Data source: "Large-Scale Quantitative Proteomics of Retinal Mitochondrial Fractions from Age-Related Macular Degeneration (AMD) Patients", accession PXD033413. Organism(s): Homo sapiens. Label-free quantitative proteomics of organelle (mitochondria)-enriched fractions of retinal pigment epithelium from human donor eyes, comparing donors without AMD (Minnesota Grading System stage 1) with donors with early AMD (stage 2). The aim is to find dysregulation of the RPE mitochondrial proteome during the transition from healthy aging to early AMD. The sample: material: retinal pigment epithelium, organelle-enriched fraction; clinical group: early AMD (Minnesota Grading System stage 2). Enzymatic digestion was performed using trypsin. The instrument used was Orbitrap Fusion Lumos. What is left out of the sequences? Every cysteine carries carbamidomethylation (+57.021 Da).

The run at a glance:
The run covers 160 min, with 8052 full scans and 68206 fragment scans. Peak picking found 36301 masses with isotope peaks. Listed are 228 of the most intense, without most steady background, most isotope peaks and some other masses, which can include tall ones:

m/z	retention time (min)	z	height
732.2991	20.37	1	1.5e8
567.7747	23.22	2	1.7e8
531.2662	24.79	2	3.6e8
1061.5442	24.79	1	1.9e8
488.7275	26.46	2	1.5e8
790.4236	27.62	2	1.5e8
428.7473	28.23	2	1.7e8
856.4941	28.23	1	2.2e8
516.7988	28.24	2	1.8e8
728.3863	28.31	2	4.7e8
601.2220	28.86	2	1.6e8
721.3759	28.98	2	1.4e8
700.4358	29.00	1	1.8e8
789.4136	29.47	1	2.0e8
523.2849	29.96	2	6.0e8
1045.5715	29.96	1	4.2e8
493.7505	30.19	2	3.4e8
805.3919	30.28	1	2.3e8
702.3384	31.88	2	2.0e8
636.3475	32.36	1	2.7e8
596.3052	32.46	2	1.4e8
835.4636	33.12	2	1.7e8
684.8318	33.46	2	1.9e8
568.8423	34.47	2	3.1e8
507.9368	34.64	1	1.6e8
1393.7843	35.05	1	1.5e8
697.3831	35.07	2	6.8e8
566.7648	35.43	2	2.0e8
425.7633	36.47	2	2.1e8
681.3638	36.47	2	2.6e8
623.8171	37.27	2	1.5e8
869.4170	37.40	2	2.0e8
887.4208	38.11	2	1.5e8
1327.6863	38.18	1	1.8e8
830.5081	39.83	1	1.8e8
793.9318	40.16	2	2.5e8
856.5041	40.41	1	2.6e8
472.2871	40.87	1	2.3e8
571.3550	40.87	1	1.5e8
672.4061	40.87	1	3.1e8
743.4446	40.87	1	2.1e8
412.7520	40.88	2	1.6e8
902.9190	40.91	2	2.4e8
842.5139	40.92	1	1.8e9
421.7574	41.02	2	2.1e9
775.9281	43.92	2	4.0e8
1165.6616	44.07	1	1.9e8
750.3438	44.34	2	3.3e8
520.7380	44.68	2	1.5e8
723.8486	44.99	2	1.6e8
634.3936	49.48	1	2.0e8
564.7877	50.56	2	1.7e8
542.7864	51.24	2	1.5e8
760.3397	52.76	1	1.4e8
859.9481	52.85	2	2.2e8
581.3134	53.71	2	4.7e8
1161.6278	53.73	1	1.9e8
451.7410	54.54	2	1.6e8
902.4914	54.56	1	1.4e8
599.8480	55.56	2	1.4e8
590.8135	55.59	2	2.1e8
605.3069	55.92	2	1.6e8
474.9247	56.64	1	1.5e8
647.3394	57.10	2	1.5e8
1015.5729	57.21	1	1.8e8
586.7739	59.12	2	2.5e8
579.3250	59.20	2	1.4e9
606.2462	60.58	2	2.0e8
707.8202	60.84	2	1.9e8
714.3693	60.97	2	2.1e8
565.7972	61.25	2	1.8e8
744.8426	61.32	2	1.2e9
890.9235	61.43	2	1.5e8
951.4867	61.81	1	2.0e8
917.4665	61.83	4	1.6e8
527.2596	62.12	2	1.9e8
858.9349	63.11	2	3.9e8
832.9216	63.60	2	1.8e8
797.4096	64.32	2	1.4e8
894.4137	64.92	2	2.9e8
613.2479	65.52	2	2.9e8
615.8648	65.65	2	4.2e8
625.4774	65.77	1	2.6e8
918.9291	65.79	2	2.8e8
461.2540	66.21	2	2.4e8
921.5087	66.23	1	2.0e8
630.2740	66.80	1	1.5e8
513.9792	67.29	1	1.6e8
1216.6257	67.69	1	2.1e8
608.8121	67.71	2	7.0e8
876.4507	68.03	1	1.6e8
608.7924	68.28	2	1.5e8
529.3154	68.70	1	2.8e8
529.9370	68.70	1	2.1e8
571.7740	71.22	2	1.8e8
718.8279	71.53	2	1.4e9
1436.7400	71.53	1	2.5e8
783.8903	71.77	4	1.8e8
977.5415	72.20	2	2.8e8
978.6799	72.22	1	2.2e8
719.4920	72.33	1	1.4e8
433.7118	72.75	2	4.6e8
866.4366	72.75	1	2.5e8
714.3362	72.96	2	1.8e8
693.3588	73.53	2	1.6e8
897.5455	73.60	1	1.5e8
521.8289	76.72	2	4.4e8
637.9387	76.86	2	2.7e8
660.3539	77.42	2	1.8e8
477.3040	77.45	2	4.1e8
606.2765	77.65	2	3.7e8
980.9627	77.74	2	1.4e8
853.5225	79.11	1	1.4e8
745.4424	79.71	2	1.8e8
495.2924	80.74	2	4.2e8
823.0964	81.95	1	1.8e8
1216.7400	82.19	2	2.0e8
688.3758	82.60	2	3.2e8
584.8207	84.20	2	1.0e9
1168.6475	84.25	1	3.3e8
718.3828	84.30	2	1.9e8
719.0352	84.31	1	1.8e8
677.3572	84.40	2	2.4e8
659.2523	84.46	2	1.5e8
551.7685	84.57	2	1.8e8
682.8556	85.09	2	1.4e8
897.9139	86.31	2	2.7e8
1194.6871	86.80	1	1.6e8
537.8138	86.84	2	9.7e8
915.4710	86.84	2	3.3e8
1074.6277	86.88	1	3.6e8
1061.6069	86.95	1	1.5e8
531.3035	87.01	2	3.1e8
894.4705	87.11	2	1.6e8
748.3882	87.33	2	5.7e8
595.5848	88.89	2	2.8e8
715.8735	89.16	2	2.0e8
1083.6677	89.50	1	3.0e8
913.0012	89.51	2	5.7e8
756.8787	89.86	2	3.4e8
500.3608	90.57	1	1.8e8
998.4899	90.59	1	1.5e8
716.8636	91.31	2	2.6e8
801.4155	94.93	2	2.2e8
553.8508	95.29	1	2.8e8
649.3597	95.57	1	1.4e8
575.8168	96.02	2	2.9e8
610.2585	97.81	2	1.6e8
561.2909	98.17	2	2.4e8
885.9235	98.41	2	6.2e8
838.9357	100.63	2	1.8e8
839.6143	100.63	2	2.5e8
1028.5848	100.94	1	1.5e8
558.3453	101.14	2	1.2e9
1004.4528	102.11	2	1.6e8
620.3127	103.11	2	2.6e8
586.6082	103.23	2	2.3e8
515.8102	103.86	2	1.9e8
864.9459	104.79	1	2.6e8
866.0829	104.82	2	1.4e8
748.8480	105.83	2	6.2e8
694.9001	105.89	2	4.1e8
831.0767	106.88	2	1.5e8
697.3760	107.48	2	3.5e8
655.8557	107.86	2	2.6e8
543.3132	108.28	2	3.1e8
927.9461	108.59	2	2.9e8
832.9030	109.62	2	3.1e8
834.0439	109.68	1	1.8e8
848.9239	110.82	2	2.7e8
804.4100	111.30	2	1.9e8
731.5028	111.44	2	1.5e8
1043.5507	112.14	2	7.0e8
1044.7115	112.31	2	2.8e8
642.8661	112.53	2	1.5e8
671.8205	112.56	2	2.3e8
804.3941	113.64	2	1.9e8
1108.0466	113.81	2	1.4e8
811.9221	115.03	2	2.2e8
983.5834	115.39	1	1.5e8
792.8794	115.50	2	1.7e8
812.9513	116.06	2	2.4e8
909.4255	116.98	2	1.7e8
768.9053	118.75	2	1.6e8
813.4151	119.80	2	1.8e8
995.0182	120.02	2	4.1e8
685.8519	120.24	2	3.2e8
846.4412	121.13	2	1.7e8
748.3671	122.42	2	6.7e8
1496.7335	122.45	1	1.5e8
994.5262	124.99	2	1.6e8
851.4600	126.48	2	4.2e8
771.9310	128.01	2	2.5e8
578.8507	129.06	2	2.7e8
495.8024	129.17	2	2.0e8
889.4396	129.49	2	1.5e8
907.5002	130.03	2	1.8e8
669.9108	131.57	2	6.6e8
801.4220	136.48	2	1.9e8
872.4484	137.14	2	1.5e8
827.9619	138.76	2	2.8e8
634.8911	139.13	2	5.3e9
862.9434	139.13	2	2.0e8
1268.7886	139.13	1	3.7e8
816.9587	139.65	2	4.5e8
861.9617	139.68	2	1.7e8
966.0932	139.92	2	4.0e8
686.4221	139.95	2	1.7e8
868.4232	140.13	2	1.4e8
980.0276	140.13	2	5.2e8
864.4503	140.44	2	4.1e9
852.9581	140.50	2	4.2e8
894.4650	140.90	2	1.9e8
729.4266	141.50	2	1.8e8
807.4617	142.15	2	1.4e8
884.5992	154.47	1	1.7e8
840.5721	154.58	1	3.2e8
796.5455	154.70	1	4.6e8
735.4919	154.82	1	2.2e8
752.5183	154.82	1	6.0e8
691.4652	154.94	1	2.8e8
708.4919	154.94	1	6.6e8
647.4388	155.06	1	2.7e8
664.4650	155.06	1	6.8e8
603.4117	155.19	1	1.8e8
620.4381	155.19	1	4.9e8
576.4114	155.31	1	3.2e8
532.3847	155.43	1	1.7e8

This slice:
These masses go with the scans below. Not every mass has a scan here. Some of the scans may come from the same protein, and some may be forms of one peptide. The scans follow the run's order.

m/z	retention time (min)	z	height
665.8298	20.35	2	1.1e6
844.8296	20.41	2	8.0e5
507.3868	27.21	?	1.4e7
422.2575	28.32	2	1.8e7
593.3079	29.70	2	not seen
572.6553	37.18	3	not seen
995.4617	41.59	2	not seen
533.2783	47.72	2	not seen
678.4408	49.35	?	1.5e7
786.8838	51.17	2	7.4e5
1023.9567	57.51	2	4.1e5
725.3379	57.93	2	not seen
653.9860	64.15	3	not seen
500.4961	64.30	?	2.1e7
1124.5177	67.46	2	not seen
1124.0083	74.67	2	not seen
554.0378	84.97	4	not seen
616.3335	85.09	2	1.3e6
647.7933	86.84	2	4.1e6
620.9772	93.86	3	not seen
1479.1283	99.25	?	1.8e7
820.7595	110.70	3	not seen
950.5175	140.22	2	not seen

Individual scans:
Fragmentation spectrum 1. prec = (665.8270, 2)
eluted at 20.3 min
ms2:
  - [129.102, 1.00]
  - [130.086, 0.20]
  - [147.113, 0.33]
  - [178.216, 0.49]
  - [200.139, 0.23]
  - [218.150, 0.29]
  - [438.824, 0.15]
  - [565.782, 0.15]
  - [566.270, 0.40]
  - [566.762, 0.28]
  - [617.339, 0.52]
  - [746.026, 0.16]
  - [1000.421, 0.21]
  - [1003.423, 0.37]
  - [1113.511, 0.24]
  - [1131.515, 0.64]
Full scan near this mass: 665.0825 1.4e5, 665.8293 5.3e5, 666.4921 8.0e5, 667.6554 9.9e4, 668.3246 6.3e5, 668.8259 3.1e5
Putative peptide: AKKD(-h2o)DTDDEIAK 10% / AKKDD(-h2o)TDDEIAK 10% / AKKDDTD(-h2o)DEIAK 10% / AKKDDTDD(-h2o)EIAK 10%
Source protein: Calnexin (CANX, P27824), if the peptide is right
Marked peaks (best match):
ion	m/z
y1	147.11
y2	218.15
y9	1003.42
y10	1131.52
y10²⁺	566.27
b2	200.14
b9	1000.42
b10	1113.51
y1-H2O	129.10
y1-NH3	130.09

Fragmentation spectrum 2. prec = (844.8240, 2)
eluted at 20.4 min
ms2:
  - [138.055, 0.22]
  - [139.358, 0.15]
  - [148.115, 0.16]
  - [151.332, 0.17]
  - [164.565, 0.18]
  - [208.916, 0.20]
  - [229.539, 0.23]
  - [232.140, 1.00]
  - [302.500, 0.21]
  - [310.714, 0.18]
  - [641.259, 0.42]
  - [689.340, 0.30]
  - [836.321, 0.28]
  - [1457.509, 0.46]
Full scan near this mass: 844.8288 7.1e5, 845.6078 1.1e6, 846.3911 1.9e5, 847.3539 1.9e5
Putative peptide: EYDECTSDGREDGR 60%
Source protein: Protein sel-1 homolog 1 (SEL1L, Q9UBV2), if the peptide is right
Marked peaks:
ion	m/z
y2	232.14
y6	689.34
y11²⁺	641.26
b12	1457.51
p-NH3²⁺	836.32

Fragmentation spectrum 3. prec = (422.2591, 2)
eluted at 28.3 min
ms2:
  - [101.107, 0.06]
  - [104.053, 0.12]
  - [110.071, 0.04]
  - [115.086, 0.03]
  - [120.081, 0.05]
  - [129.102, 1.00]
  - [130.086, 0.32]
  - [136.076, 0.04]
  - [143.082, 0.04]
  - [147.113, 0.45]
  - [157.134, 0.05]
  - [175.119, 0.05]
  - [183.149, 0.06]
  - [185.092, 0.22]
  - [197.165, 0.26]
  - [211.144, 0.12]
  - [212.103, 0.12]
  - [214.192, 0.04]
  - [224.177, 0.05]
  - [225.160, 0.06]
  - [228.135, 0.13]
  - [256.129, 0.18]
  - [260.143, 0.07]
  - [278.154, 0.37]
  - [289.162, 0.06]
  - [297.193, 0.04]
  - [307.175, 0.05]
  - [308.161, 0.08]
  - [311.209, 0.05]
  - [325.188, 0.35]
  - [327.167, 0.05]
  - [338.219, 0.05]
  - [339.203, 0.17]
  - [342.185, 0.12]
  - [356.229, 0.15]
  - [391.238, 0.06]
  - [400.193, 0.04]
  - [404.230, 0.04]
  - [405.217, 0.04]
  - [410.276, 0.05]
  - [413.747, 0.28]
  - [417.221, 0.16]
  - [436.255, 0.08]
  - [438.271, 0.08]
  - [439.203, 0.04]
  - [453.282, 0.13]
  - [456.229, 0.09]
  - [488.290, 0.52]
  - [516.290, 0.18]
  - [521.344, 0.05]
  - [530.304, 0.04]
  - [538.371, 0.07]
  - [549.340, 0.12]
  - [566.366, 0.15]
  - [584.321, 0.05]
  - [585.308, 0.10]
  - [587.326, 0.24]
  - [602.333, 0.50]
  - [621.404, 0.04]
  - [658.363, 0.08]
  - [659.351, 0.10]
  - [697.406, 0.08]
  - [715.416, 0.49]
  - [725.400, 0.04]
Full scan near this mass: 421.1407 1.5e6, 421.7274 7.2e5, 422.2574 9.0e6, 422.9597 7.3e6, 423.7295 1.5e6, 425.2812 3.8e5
Putative peptide: LKGGPLMK 70% / KLGGPLMK 30%
Source protein: A-kinase anchor protein 13 (AKAP13, Q12802), if the peptide is right
Marked peaks (best match):
ion	m/z
y1	147.11
y2	278.15
y3	391.24
y4	488.29
y6	602.33
b4	356.23
b5	453.28
b6	566.37
b7	697.41
y1-H2O	129.10
y1-NH3	130.09
y2-H2O	260.14
y6-NH3	585.31
b2-H2O	224.18
b2-NH3	225.16
b4-H2O	338.22
b4-NH3	339.20
b5-NH3	436.26
b6-NH3	549.34
a2	214.19
a6	538.37
p-NH3²⁺	413.75
internal-PL-CO	183.15
internal-PL	211.14
internal-GGP	212.10
internal-GGPL	325.19
internal-PLM	342.19
imm(K)	101.11
imm(M)	104.05

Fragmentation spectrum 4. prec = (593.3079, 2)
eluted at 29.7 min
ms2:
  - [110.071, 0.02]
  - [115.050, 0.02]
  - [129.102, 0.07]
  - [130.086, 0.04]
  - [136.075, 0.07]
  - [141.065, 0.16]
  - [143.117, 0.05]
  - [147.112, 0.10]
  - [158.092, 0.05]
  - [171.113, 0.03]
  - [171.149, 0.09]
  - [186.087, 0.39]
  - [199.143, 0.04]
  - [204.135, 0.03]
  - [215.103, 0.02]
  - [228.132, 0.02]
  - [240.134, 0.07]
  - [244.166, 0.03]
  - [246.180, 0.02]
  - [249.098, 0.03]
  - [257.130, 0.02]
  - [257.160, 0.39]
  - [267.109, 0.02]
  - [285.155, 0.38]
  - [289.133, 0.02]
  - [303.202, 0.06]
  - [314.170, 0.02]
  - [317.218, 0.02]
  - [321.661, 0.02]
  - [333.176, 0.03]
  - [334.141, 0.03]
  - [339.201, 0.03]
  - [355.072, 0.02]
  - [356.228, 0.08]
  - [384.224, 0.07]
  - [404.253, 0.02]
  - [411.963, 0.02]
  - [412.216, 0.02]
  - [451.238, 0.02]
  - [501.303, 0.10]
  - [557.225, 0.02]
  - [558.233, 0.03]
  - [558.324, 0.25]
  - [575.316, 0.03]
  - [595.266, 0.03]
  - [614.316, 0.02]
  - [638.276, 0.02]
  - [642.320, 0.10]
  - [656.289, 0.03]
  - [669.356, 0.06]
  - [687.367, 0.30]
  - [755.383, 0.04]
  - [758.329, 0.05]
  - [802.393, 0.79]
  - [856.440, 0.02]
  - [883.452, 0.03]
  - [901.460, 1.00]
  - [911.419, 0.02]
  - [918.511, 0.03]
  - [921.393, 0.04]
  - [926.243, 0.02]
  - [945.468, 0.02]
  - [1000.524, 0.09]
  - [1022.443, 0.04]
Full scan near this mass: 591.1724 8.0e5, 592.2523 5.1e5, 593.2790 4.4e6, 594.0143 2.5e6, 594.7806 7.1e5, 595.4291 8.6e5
Putative peptide: GGAVVDEGPTGVK 99%
Source protein: Monocarboxylate transporter 4 (SLC16A3, O15427)
Marked peaks:
ion	m/z
y1	147.11
y2	246.18
y3	303.20
y4	404.25
y5	501.30
y6	558.32
y7	687.37
y8	802.39
y9	901.46
y9²⁺	451.24
y10	1000.52
b2	115.05
b3	186.09
b4	285.16
b5	384.22
y1-H2O	129.10
y1-NH3	130.09
y7-H2O	669.36
y9-H2O	883.45
a3	158.09
a4	257.16
a5	356.23
internal-AV-CO	143.12
internal-AV	171.11
internal-VV-CO	171.15
internal-VV	199.14
internal-VD	215.10
internal-GAV	228.13
internal-VVD	314.17

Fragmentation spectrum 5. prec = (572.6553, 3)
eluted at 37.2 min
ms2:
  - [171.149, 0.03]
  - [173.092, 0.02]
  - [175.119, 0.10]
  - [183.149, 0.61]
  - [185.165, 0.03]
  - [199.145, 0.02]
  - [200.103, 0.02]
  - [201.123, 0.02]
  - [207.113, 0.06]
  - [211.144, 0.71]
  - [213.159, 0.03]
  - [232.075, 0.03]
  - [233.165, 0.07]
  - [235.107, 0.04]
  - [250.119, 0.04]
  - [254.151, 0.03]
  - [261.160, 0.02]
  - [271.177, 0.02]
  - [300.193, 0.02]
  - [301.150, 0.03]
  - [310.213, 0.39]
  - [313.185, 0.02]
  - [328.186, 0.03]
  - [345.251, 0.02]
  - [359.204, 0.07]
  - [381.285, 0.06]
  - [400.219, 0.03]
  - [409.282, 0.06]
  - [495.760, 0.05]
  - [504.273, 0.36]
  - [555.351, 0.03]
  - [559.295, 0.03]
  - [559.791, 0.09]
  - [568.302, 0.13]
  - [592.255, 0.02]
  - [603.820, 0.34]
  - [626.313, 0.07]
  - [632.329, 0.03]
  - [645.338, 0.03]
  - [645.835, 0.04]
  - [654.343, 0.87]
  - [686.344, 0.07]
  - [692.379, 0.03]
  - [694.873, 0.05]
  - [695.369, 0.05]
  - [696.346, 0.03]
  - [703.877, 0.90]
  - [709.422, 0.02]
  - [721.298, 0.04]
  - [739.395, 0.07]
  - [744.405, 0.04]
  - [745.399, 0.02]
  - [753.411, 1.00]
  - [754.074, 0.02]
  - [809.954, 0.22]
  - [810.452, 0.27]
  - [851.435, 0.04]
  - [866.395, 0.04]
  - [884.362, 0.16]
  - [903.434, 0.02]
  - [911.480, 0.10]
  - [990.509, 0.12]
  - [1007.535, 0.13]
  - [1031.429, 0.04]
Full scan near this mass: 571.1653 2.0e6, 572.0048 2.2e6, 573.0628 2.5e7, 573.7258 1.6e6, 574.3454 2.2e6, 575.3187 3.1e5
Putative peptide: PLVVTAQPGSGPPRPSR 99%
Source protein: Monocarboxylate transporter 4 (SLC16A3, O15427)
Marked peaks:
ion	m/z
y1	175.12
y3	359.20
y10²⁺	504.27
y11²⁺	568.30
y12²⁺	603.82
y13²⁺	654.34
y14²⁺	703.88
y15²⁺	753.41
y16²⁺	809.95
b2	211.14
b3	310.21
b4	409.28
b7	709.42
y6-NH3	692.38
y10-NH3²⁺	495.76
y11-H2O²⁺	559.30
y11-NH3²⁺	559.79
y13-H2O²⁺	645.34
y13-NH3²⁺	645.84
y14-H2O²⁺	694.87
y14-NH3²⁺	695.37
y15-H2O²⁺	744.41
a2	183.15
a4	381.29
internal-VV-CO	171.15
internal-TA	173.09
internal-LV-CO	185.17
internal-VV	199.15
internal-AQ	200.10
internal-VT	201.12
internal-LV	213.16
internal-VVT	300.19
internal-TAQ	301.15
internal-VTAQ	400.22
y16²⁺ M+1	810.45

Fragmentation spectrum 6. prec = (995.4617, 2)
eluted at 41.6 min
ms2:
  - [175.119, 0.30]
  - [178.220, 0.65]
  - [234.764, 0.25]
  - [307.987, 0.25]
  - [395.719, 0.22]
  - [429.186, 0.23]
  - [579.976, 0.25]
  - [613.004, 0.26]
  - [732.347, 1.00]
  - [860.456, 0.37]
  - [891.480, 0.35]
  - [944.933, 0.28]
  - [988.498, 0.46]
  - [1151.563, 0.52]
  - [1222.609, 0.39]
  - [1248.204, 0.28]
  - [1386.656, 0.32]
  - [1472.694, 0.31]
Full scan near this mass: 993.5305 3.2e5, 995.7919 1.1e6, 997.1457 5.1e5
Putative peptide: TPGDFSYAYQKPEETTR 99%
Source protein: Microtubule-associated protein 1B (MAP1B, P46821)
Marked peaks:
ion	m/z
y1	175.12
y6	732.35
y7	860.46
y8	988.50
y9	1151.56
y10	1222.61
y12	1472.69
y16²⁺	944.93

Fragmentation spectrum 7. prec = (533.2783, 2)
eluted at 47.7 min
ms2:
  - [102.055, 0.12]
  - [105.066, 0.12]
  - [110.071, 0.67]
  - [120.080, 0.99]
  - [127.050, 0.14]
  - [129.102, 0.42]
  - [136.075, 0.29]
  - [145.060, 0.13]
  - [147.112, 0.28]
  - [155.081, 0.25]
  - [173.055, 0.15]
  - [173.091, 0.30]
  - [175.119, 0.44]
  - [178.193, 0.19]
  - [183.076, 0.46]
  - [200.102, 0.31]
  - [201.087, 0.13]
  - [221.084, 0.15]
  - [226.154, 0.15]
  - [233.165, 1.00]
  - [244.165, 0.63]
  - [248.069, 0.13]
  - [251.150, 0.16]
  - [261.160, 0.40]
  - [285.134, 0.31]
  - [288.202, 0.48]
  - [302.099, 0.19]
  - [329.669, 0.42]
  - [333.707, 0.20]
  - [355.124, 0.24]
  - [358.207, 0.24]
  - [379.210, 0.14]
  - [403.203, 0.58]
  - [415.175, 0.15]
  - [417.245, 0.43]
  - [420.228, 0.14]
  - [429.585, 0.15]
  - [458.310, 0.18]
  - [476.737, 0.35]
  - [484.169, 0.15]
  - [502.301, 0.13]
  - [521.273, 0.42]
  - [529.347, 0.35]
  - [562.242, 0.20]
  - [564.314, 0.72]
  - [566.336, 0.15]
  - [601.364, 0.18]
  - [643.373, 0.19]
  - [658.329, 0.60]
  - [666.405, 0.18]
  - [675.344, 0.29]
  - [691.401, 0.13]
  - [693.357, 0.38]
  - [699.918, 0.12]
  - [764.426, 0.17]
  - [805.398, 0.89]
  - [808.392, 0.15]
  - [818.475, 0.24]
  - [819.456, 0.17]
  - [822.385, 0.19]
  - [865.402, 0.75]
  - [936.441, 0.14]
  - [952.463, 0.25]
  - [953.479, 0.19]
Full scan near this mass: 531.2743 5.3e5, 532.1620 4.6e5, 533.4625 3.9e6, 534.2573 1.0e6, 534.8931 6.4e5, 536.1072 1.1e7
Putative peptide: LFFHYNPK 99%
Source protein: Insulin receptor (INSR, P06213)
Marked peaks:
ion	m/z
y1	147.11
y2	244.17
y3	358.21
y4	521.27
y5	658.33
y5²⁺	329.67
y6	805.40
y6²⁺	403.20
y7	952.46
y7²⁺	476.74
b2	261.16
b6	822.39
y1-H2O	129.10
y2-H2O	226.15
a2	233.17
internal-FH	285.13
internal-HYN	415.18
internal-FHYN	562.24
imm(H)	110.07
imm(F)	120.08
imm(Y)	136.08

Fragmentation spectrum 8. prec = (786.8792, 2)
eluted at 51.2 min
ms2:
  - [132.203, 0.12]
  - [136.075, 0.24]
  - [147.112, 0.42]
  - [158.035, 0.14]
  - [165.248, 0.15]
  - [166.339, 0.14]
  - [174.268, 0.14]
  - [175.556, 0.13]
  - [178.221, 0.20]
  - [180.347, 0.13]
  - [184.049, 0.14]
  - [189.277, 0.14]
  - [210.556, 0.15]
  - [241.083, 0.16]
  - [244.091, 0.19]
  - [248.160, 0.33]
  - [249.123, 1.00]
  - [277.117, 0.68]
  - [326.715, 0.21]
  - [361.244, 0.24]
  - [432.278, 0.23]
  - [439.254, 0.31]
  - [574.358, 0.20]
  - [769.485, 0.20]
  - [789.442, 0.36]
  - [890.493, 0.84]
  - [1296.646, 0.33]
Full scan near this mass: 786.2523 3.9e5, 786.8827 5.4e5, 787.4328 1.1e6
Putative peptide: FEENYTSQNVLTK 99%
Source protein: Macrophage-expressed gene 1 protein (MPEG1, Q2M385)
Marked peaks:
ion	m/z
y1	147.11
y2	248.16
y3	361.24
y5	574.36
y7	789.44
y8	890.49
y11	1296.65
b2	277.12
a2	249.12
internal-EN	244.09
imm(Y)	136.08

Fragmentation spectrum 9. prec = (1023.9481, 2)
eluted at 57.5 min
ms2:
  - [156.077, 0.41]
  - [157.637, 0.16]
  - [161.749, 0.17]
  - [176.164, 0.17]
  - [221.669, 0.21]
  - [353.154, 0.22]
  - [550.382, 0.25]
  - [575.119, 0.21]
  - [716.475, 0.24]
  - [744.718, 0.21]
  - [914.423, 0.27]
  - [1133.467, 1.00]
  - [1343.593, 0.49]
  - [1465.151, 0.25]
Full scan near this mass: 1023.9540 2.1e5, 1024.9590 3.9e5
Putative peptide: AGHSSYTPLPGSNYSEGWH 60%
Source protein: HLA class II histocompatibility antigen, DM beta chain (HLA-DMB, P28068), if the peptide is right
Marked peaks:
ion	m/z
y1	156.08
y10	1133.47
y12	1343.59
b4	353.15
b9	914.42

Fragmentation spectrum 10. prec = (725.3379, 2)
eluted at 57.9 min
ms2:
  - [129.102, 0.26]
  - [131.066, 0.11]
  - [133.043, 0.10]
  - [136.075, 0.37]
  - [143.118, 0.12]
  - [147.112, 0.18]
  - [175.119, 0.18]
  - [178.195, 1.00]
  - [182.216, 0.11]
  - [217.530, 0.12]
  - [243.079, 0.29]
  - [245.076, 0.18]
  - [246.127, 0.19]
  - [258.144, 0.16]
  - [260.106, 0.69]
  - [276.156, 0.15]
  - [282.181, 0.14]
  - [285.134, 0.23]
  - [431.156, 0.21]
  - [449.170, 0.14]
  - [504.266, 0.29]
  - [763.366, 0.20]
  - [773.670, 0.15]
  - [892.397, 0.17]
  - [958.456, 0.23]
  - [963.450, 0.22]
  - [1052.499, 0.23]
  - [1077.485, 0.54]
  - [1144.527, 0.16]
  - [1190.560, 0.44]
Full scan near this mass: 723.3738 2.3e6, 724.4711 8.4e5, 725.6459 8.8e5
Putative peptide: VCINAECVDIEK 99%
Source protein: Disintegrin and metalloproteinase domain-containing protein 28 (ADAM28, Q9UKQ2)
Marked peaks:
ion	m/z
y1	147.11
y2	276.16
y4	504.27
y6	763.37
y7	892.40
y8	963.45
y9	1077.49
y10	1190.56
b2	260.11
y1-H2O	129.10
y2-H2O	258.14
imm(C(cam))	133.04

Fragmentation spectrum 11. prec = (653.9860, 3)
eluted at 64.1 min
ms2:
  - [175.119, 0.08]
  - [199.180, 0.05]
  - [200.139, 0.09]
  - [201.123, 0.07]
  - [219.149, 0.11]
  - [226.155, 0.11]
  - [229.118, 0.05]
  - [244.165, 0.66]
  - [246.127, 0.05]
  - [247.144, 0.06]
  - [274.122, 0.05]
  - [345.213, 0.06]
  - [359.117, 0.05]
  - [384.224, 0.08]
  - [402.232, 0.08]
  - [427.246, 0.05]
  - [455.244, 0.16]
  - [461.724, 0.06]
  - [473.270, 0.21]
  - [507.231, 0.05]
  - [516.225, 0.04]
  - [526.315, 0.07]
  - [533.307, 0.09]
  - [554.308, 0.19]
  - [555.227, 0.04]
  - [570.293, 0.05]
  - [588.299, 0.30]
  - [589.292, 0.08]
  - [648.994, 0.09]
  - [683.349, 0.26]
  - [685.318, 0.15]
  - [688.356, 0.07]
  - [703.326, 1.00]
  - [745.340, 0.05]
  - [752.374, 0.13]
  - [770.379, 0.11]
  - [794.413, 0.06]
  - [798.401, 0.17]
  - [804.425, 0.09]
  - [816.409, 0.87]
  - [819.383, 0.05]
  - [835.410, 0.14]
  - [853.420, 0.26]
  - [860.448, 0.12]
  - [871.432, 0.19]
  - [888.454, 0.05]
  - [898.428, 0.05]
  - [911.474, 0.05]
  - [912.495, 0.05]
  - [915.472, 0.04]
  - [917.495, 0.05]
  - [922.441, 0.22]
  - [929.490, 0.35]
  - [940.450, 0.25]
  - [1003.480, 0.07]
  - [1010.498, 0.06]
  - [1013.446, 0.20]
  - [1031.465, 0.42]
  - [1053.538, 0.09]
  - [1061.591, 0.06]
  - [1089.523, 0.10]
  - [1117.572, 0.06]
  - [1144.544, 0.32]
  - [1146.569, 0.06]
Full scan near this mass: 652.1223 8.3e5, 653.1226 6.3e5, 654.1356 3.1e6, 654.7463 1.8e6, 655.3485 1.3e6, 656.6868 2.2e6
Putative peptide: FVAHVESTCLLDDAGTPK 99%
Source protein: HLA class II histocompatibility antigen, DM beta chain (HLA-DMB, P28068)
Marked peaks:
ion	m/z
y2	244.17
y3	345.21
y4	402.23
y5	473.27
y6	588.30
y7	703.33
y8	816.41
y9	929.49
y10	1089.52
b2	247.14
b4	455.24
b5	554.31
b6	683.35
b7	770.38
b8	871.43
b9	1031.47
b10	1144.54
y2-H2O	226.16
y4-H2O	384.22
y6-H2O	570.29
y7-H2O	685.32
y8-H2O	798.40
y9-H2O	911.47
b7-H2O	752.37
b8-H2O	853.42
b9-H2O	1013.45
b9-H2O²⁺	507.23
b17-H2O²⁺	898.43
a2	219.15
a4	427.25
a5	526.32
internal-VE-CO	201.12
internal-VE	229.12
internal-CL-CO	246.13
internal-CL	274.12
internal-DDAG	359.12

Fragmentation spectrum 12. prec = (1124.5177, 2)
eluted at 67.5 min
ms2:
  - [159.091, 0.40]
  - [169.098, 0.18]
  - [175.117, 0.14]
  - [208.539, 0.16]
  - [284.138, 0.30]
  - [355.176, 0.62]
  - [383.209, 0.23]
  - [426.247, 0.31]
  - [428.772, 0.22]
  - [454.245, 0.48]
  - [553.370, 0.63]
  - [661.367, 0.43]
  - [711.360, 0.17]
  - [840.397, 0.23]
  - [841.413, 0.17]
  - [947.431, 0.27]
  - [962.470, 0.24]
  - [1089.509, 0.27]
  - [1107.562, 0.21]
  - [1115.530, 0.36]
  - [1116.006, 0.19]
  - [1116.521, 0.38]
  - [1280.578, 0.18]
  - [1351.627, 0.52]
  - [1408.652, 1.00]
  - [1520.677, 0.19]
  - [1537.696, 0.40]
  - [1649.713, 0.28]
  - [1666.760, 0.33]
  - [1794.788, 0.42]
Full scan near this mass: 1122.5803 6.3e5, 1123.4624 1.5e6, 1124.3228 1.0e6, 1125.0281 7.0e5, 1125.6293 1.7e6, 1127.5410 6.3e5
Putative peptide: APWVEQEGPEYWDRETQK 90%
Source protein: HLA class I histocompatibility antigen, C alpha chain (HLA-C, P10321)
Marked peaks:
ion	m/z
y5	661.37
y7	962.47
y10	1351.63
y11	1408.65
y12	1537.70
y14	1794.79
y15²⁺	947.43
b2	169.10
b3	355.18
b4	454.25
b7	840.40
y12-NH3	1520.68
a4	426.25
p-NH3²⁺	1116.01
internal-PW	284.14
internal-PWV	383.21
imm(W)	159.09

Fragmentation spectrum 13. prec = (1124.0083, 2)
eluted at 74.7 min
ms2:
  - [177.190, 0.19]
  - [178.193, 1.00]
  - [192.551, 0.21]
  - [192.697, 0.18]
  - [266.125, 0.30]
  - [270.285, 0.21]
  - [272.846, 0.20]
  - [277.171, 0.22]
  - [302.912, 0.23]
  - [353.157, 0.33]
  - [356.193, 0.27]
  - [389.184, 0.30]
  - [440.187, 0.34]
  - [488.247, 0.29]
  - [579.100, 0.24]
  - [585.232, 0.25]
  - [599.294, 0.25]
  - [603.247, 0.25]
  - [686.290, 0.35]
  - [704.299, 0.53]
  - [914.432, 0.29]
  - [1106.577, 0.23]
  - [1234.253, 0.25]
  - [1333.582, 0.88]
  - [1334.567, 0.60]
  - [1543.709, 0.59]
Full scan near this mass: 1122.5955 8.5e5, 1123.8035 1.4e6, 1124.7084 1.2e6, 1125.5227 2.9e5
Putative peptide: AGHSSYTPLPGSNYSEGWHIS 90%
Source protein: HLA class II histocompatibility antigen, DM beta chain (HLA-DMB, P28068)
Marked peaks:
ion	m/z
y3	356.19
y5	599.29
y12	1333.58
y14	1543.71
b3	266.13
b4	353.16
b5	440.19
b6	603.25
b7	704.30
b9	914.43
b7-H2O	686.29

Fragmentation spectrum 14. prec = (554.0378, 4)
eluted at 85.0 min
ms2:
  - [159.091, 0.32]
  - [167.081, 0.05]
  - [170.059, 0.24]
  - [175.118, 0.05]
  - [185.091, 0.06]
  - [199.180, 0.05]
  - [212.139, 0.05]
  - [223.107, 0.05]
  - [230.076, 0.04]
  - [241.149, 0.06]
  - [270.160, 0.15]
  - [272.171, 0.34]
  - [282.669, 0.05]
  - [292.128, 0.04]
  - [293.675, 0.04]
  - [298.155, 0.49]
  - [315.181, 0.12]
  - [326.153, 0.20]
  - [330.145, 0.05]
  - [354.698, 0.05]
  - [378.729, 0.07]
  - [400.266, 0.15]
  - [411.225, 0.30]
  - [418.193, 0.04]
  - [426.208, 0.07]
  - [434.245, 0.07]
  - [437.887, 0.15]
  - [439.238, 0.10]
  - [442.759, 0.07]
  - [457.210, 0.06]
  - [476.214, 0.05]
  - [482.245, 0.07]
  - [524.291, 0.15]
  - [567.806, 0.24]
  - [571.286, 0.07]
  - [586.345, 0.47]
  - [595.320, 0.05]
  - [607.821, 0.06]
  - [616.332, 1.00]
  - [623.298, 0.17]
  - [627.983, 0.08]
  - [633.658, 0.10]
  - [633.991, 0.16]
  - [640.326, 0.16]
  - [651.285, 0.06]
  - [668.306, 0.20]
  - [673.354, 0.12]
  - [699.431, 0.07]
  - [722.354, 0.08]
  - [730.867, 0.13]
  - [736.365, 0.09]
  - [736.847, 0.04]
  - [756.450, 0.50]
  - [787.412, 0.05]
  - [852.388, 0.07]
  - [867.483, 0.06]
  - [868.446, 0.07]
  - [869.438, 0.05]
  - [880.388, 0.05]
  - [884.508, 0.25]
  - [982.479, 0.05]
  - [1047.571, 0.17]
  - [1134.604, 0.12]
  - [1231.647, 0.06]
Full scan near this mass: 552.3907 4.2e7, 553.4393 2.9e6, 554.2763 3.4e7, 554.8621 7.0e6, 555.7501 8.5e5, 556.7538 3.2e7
Putative peptide: WKPPMIDNPSYQGIWKPR 99%
Source protein: Calnexin (CANX, P27824)
Marked peaks:
ion	m/z
y1	175.12
y2	272.17
y3	400.27
y4	586.35
y4²⁺	293.68
y5	699.43
y6	756.45
y6²⁺	378.73
y7	884.51
y7²⁺	442.76
y8	1047.57
y8²⁺	524.29
y9	1134.60
y9²⁺	567.81
y10	1231.65
y10²⁺	616.33
y10³⁺	411.23
y11²⁺	673.35
y12²⁺	730.87
y13²⁺	787.41
y16³⁺	633.66
b2	315.18
b5	640.33
b7	868.45
b8	982.48
y7-NH3	867.48
y7-NH3²⁺	434.25
y10-NH3²⁺	607.82
y12-NH3²⁺	722.35
b2-NH3	298.16
b5-NH3	623.30
b7-NH3²⁺	426.21
internal-PS-H2O	167.08
internal-PS	185.09
internal-DN	230.08
internal-YQ	292.13
internal-PPM	326.15
internal-PPMI	439.24
internal-PMID	457.21
internal-PSYQ	476.21
internal-PPMIDN	668.31
imm(W)	159.09
y16³⁺ M+1	633.99

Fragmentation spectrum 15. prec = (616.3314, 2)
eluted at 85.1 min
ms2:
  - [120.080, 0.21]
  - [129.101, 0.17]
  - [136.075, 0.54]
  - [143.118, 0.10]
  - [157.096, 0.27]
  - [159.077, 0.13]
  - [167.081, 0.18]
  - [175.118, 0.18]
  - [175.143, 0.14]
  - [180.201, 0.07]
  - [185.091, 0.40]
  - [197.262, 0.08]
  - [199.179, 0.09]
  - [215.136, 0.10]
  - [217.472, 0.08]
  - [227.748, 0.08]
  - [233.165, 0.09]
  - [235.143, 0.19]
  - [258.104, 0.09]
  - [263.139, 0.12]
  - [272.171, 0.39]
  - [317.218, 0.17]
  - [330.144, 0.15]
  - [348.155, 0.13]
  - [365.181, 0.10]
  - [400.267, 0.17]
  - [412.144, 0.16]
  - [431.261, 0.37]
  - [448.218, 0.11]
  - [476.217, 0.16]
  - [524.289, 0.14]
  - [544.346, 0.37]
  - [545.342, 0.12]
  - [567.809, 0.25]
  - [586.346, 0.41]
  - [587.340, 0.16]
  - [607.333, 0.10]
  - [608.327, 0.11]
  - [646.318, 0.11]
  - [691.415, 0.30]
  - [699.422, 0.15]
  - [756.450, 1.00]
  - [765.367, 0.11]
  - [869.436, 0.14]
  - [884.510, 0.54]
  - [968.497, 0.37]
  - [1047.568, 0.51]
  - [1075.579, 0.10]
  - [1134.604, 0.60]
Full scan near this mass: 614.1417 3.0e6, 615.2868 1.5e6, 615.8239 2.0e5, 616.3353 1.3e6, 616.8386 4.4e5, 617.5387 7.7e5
Against scan 14, this peptide measures about 981.47 Da lighter. Recurring here: scan 14's y4, y5, y6, y7, y8, y8²⁺, y9 and y9²⁺.
Putative peptide: PSYQGIWKPR 99%
Source protein: Calnexin (CANX, P27824)
Marked peaks:
ion	m/z
y1	175.12
y2	272.17
y3	400.27
y4	586.35
y5	699.42
y6	756.45
y7	884.51
y8	1047.57
y8²⁺	524.29
y9	1134.60
y9²⁺	567.81
b2	185.09
b3	348.16
b4	476.22
b6	646.32
b2-H2O	167.08
b3-H2O	330.14
a2	157.10
a4	448.22
p-H2O²⁺	607.33
imm(Y)	136.08

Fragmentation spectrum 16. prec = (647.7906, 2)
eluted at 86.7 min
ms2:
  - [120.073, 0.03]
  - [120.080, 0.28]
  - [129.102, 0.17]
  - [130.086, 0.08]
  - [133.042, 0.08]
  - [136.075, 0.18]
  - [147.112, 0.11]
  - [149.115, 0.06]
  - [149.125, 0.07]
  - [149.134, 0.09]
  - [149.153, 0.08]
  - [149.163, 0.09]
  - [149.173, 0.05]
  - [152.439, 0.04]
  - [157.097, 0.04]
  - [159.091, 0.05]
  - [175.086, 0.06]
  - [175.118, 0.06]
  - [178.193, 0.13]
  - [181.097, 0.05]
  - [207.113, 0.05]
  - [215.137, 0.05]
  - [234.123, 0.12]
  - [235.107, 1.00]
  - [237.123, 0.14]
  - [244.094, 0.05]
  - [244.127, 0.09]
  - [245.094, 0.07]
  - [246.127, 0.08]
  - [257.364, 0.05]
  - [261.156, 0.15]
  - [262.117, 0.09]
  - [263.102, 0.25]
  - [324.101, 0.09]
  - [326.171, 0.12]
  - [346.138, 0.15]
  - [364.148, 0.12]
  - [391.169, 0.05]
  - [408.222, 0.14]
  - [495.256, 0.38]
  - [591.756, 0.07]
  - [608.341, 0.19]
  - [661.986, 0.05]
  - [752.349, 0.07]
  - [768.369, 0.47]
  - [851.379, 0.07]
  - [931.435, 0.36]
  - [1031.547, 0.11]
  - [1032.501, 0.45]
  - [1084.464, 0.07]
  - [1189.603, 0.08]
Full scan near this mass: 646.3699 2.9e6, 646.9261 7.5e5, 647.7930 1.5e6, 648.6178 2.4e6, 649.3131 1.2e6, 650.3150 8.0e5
Putative peptide: DFTYCISFNK 99%
Source protein: HLA class II histocompatibility antigen, DM beta chain (HLA-DMB, P28068)
Marked peaks:
ion	m/z
y1	147.11
y2	261.16
y3	408.22
y4	495.26
y5	608.34
y6	768.37
y7	931.44
b2	263.10
b3	364.15
y1-H2O	129.10
y1-NH3	130.09
y2-NH3	244.13
b2-H2O	245.09
b3-H2O	346.14
a2	235.11
internal-FN-CO	234.12
internal-FN	262.12
internal-YC	324.10
imm(F)	120.08
imm(C(cam))	133.04
imm(Y)	136.08

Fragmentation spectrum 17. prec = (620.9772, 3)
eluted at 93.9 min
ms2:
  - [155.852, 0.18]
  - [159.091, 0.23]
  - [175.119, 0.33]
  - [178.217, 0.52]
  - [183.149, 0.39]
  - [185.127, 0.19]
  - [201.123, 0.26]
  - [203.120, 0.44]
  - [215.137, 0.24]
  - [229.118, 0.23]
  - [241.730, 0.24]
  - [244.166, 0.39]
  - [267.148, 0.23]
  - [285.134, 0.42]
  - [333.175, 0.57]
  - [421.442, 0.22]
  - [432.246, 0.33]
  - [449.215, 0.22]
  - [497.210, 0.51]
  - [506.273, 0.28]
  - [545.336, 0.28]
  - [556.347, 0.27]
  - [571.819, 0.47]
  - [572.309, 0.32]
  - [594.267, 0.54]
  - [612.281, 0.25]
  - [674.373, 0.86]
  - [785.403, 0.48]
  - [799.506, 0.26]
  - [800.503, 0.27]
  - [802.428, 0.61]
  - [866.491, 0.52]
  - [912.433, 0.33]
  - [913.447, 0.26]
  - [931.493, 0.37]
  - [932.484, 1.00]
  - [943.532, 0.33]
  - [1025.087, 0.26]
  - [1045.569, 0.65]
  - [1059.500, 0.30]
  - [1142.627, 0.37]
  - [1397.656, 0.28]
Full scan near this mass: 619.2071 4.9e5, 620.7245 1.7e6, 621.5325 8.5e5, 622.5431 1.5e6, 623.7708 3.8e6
Putative peptide: FGMKPYTSFQELVGEK 90%
Source protein: Prostaglandin G/H synthase 1 (PTGS1, P23219)
Marked peaks:
ion	m/z
y3	333.18
y4	432.25
y5	545.34
y6	674.37
y7	802.43
b8	912.43
b9	1059.50
y7-NH3	785.40
y8-H2O	931.49
y8-NH3	932.48

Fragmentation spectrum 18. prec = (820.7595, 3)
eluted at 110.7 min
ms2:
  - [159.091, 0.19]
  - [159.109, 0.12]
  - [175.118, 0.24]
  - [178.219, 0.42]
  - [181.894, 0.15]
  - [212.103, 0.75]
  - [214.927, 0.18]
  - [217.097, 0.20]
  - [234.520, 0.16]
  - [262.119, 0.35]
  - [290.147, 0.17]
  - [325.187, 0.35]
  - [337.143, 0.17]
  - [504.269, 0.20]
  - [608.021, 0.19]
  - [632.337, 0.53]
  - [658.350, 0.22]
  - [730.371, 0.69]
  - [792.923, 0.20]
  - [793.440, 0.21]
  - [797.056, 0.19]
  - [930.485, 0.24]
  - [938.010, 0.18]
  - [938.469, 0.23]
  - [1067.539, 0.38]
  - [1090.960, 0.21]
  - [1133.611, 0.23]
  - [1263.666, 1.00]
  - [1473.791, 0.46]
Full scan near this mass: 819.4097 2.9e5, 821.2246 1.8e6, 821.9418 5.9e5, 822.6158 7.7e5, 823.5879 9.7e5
Putative peptide: FNPNISWQPIPVHTVPITEDR 90%
Source protein: Lysosomal acid phosphatase (ACP2, P11117)
Marked peaks:
ion	m/z
y1	175.12
y2	290.15
y6	730.37
y8	930.49
y9	1067.54
y11	1263.67
y11²⁺	632.34
y13	1473.79
b2	262.12
y14-NH3²⁺	792.92
internal-NP	212.10
internal-PNI	325.19
imm(W)	159.09

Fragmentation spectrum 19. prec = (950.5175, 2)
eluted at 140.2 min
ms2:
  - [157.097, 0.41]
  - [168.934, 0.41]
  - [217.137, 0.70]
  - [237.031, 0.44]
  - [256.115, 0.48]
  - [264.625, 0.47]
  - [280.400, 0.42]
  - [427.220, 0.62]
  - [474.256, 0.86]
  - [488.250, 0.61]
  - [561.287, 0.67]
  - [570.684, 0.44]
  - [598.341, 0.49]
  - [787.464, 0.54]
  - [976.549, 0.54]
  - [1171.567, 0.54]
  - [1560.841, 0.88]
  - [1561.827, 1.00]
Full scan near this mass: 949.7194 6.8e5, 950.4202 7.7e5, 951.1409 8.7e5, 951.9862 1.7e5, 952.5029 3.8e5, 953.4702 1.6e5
Putative peptide: EPIPSLEAIYLLSPTEK 90%
Source protein: Syntaxin-binding protein 2 (STXBP2, Q15833)
Marked peaks:
ion	m/z
y4	474.26
y5	561.29
y7	787.46
y14	1560.84
internal-PSLE	427.22

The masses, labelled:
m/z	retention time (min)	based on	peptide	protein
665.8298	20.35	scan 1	AKKD(-h2o)DTDDEIAK (only a guess)	CANX, if the peptide is right
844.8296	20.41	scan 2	EYDECTSDGREDGR (uncertain)	SEL1L, if the peptide is right
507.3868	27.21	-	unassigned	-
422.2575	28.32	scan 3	LKGGPLMK (uncertain)	AKAP13, if the peptide is right
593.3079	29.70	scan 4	GGAVVDEGPTGVK	SLC16A3
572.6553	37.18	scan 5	PLVVTAQPGSGPPRPSR	SLC16A3
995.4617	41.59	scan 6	TPGDFSYAYQKPEETTR	MAP1B
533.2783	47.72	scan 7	LFFHYNPK	INSR
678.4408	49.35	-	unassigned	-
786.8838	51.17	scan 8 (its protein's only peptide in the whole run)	FEENYTSQNVLTK	MPEG1 (rests on one peptide)
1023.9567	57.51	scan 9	AGHSSYTPLPGSNYSEGWH (uncertain)	HLA-DMB, if the peptide is right
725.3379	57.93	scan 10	VCINAECVDIEK	ADAM28
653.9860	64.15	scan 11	FVAHVESTCLLDDAGTPK	HLA-DMB
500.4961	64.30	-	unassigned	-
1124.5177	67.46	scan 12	APWVEQEGPEYWDRETQK	HLA-C
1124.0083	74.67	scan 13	AGHSSYTPLPGSNYSEGWHIS	HLA-DMB
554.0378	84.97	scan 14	WKPPMIDNPSYQGIWKPR	CANX
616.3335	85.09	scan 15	PSYQGIWKPR	CANX
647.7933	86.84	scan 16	DFTYCISFNK	HLA-DMB
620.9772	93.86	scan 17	FGMKPYTSFQELVGEK	PTGS1
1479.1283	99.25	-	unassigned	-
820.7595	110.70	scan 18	FNPNISWQPIPVHTVPITEDR	ACP2
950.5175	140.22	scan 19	EPIPSLEAIYLLSPTEK	STXBP2

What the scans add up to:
- Scans 4 and 5: 2 peptides of Monocarboxylate transporter 4 (SLC16A3, O15427). These scans cover residues 2-14 and 199-215 of its 465 residues.
- Scans 11, 13 and 16: 3 peptides of HLA class II histocompatibility antigen, DM beta chain (HLA-DMB, P28068). These scans cover residues 21-48 and 243-263 of its 263 residues. Scan 9 may belong here too.
- Scans 14 and 15: 2 peptides of Calnexin (CANX, P27824). These scans cover residues 383-400 of its 592 residues. Scan 1 may belong here too.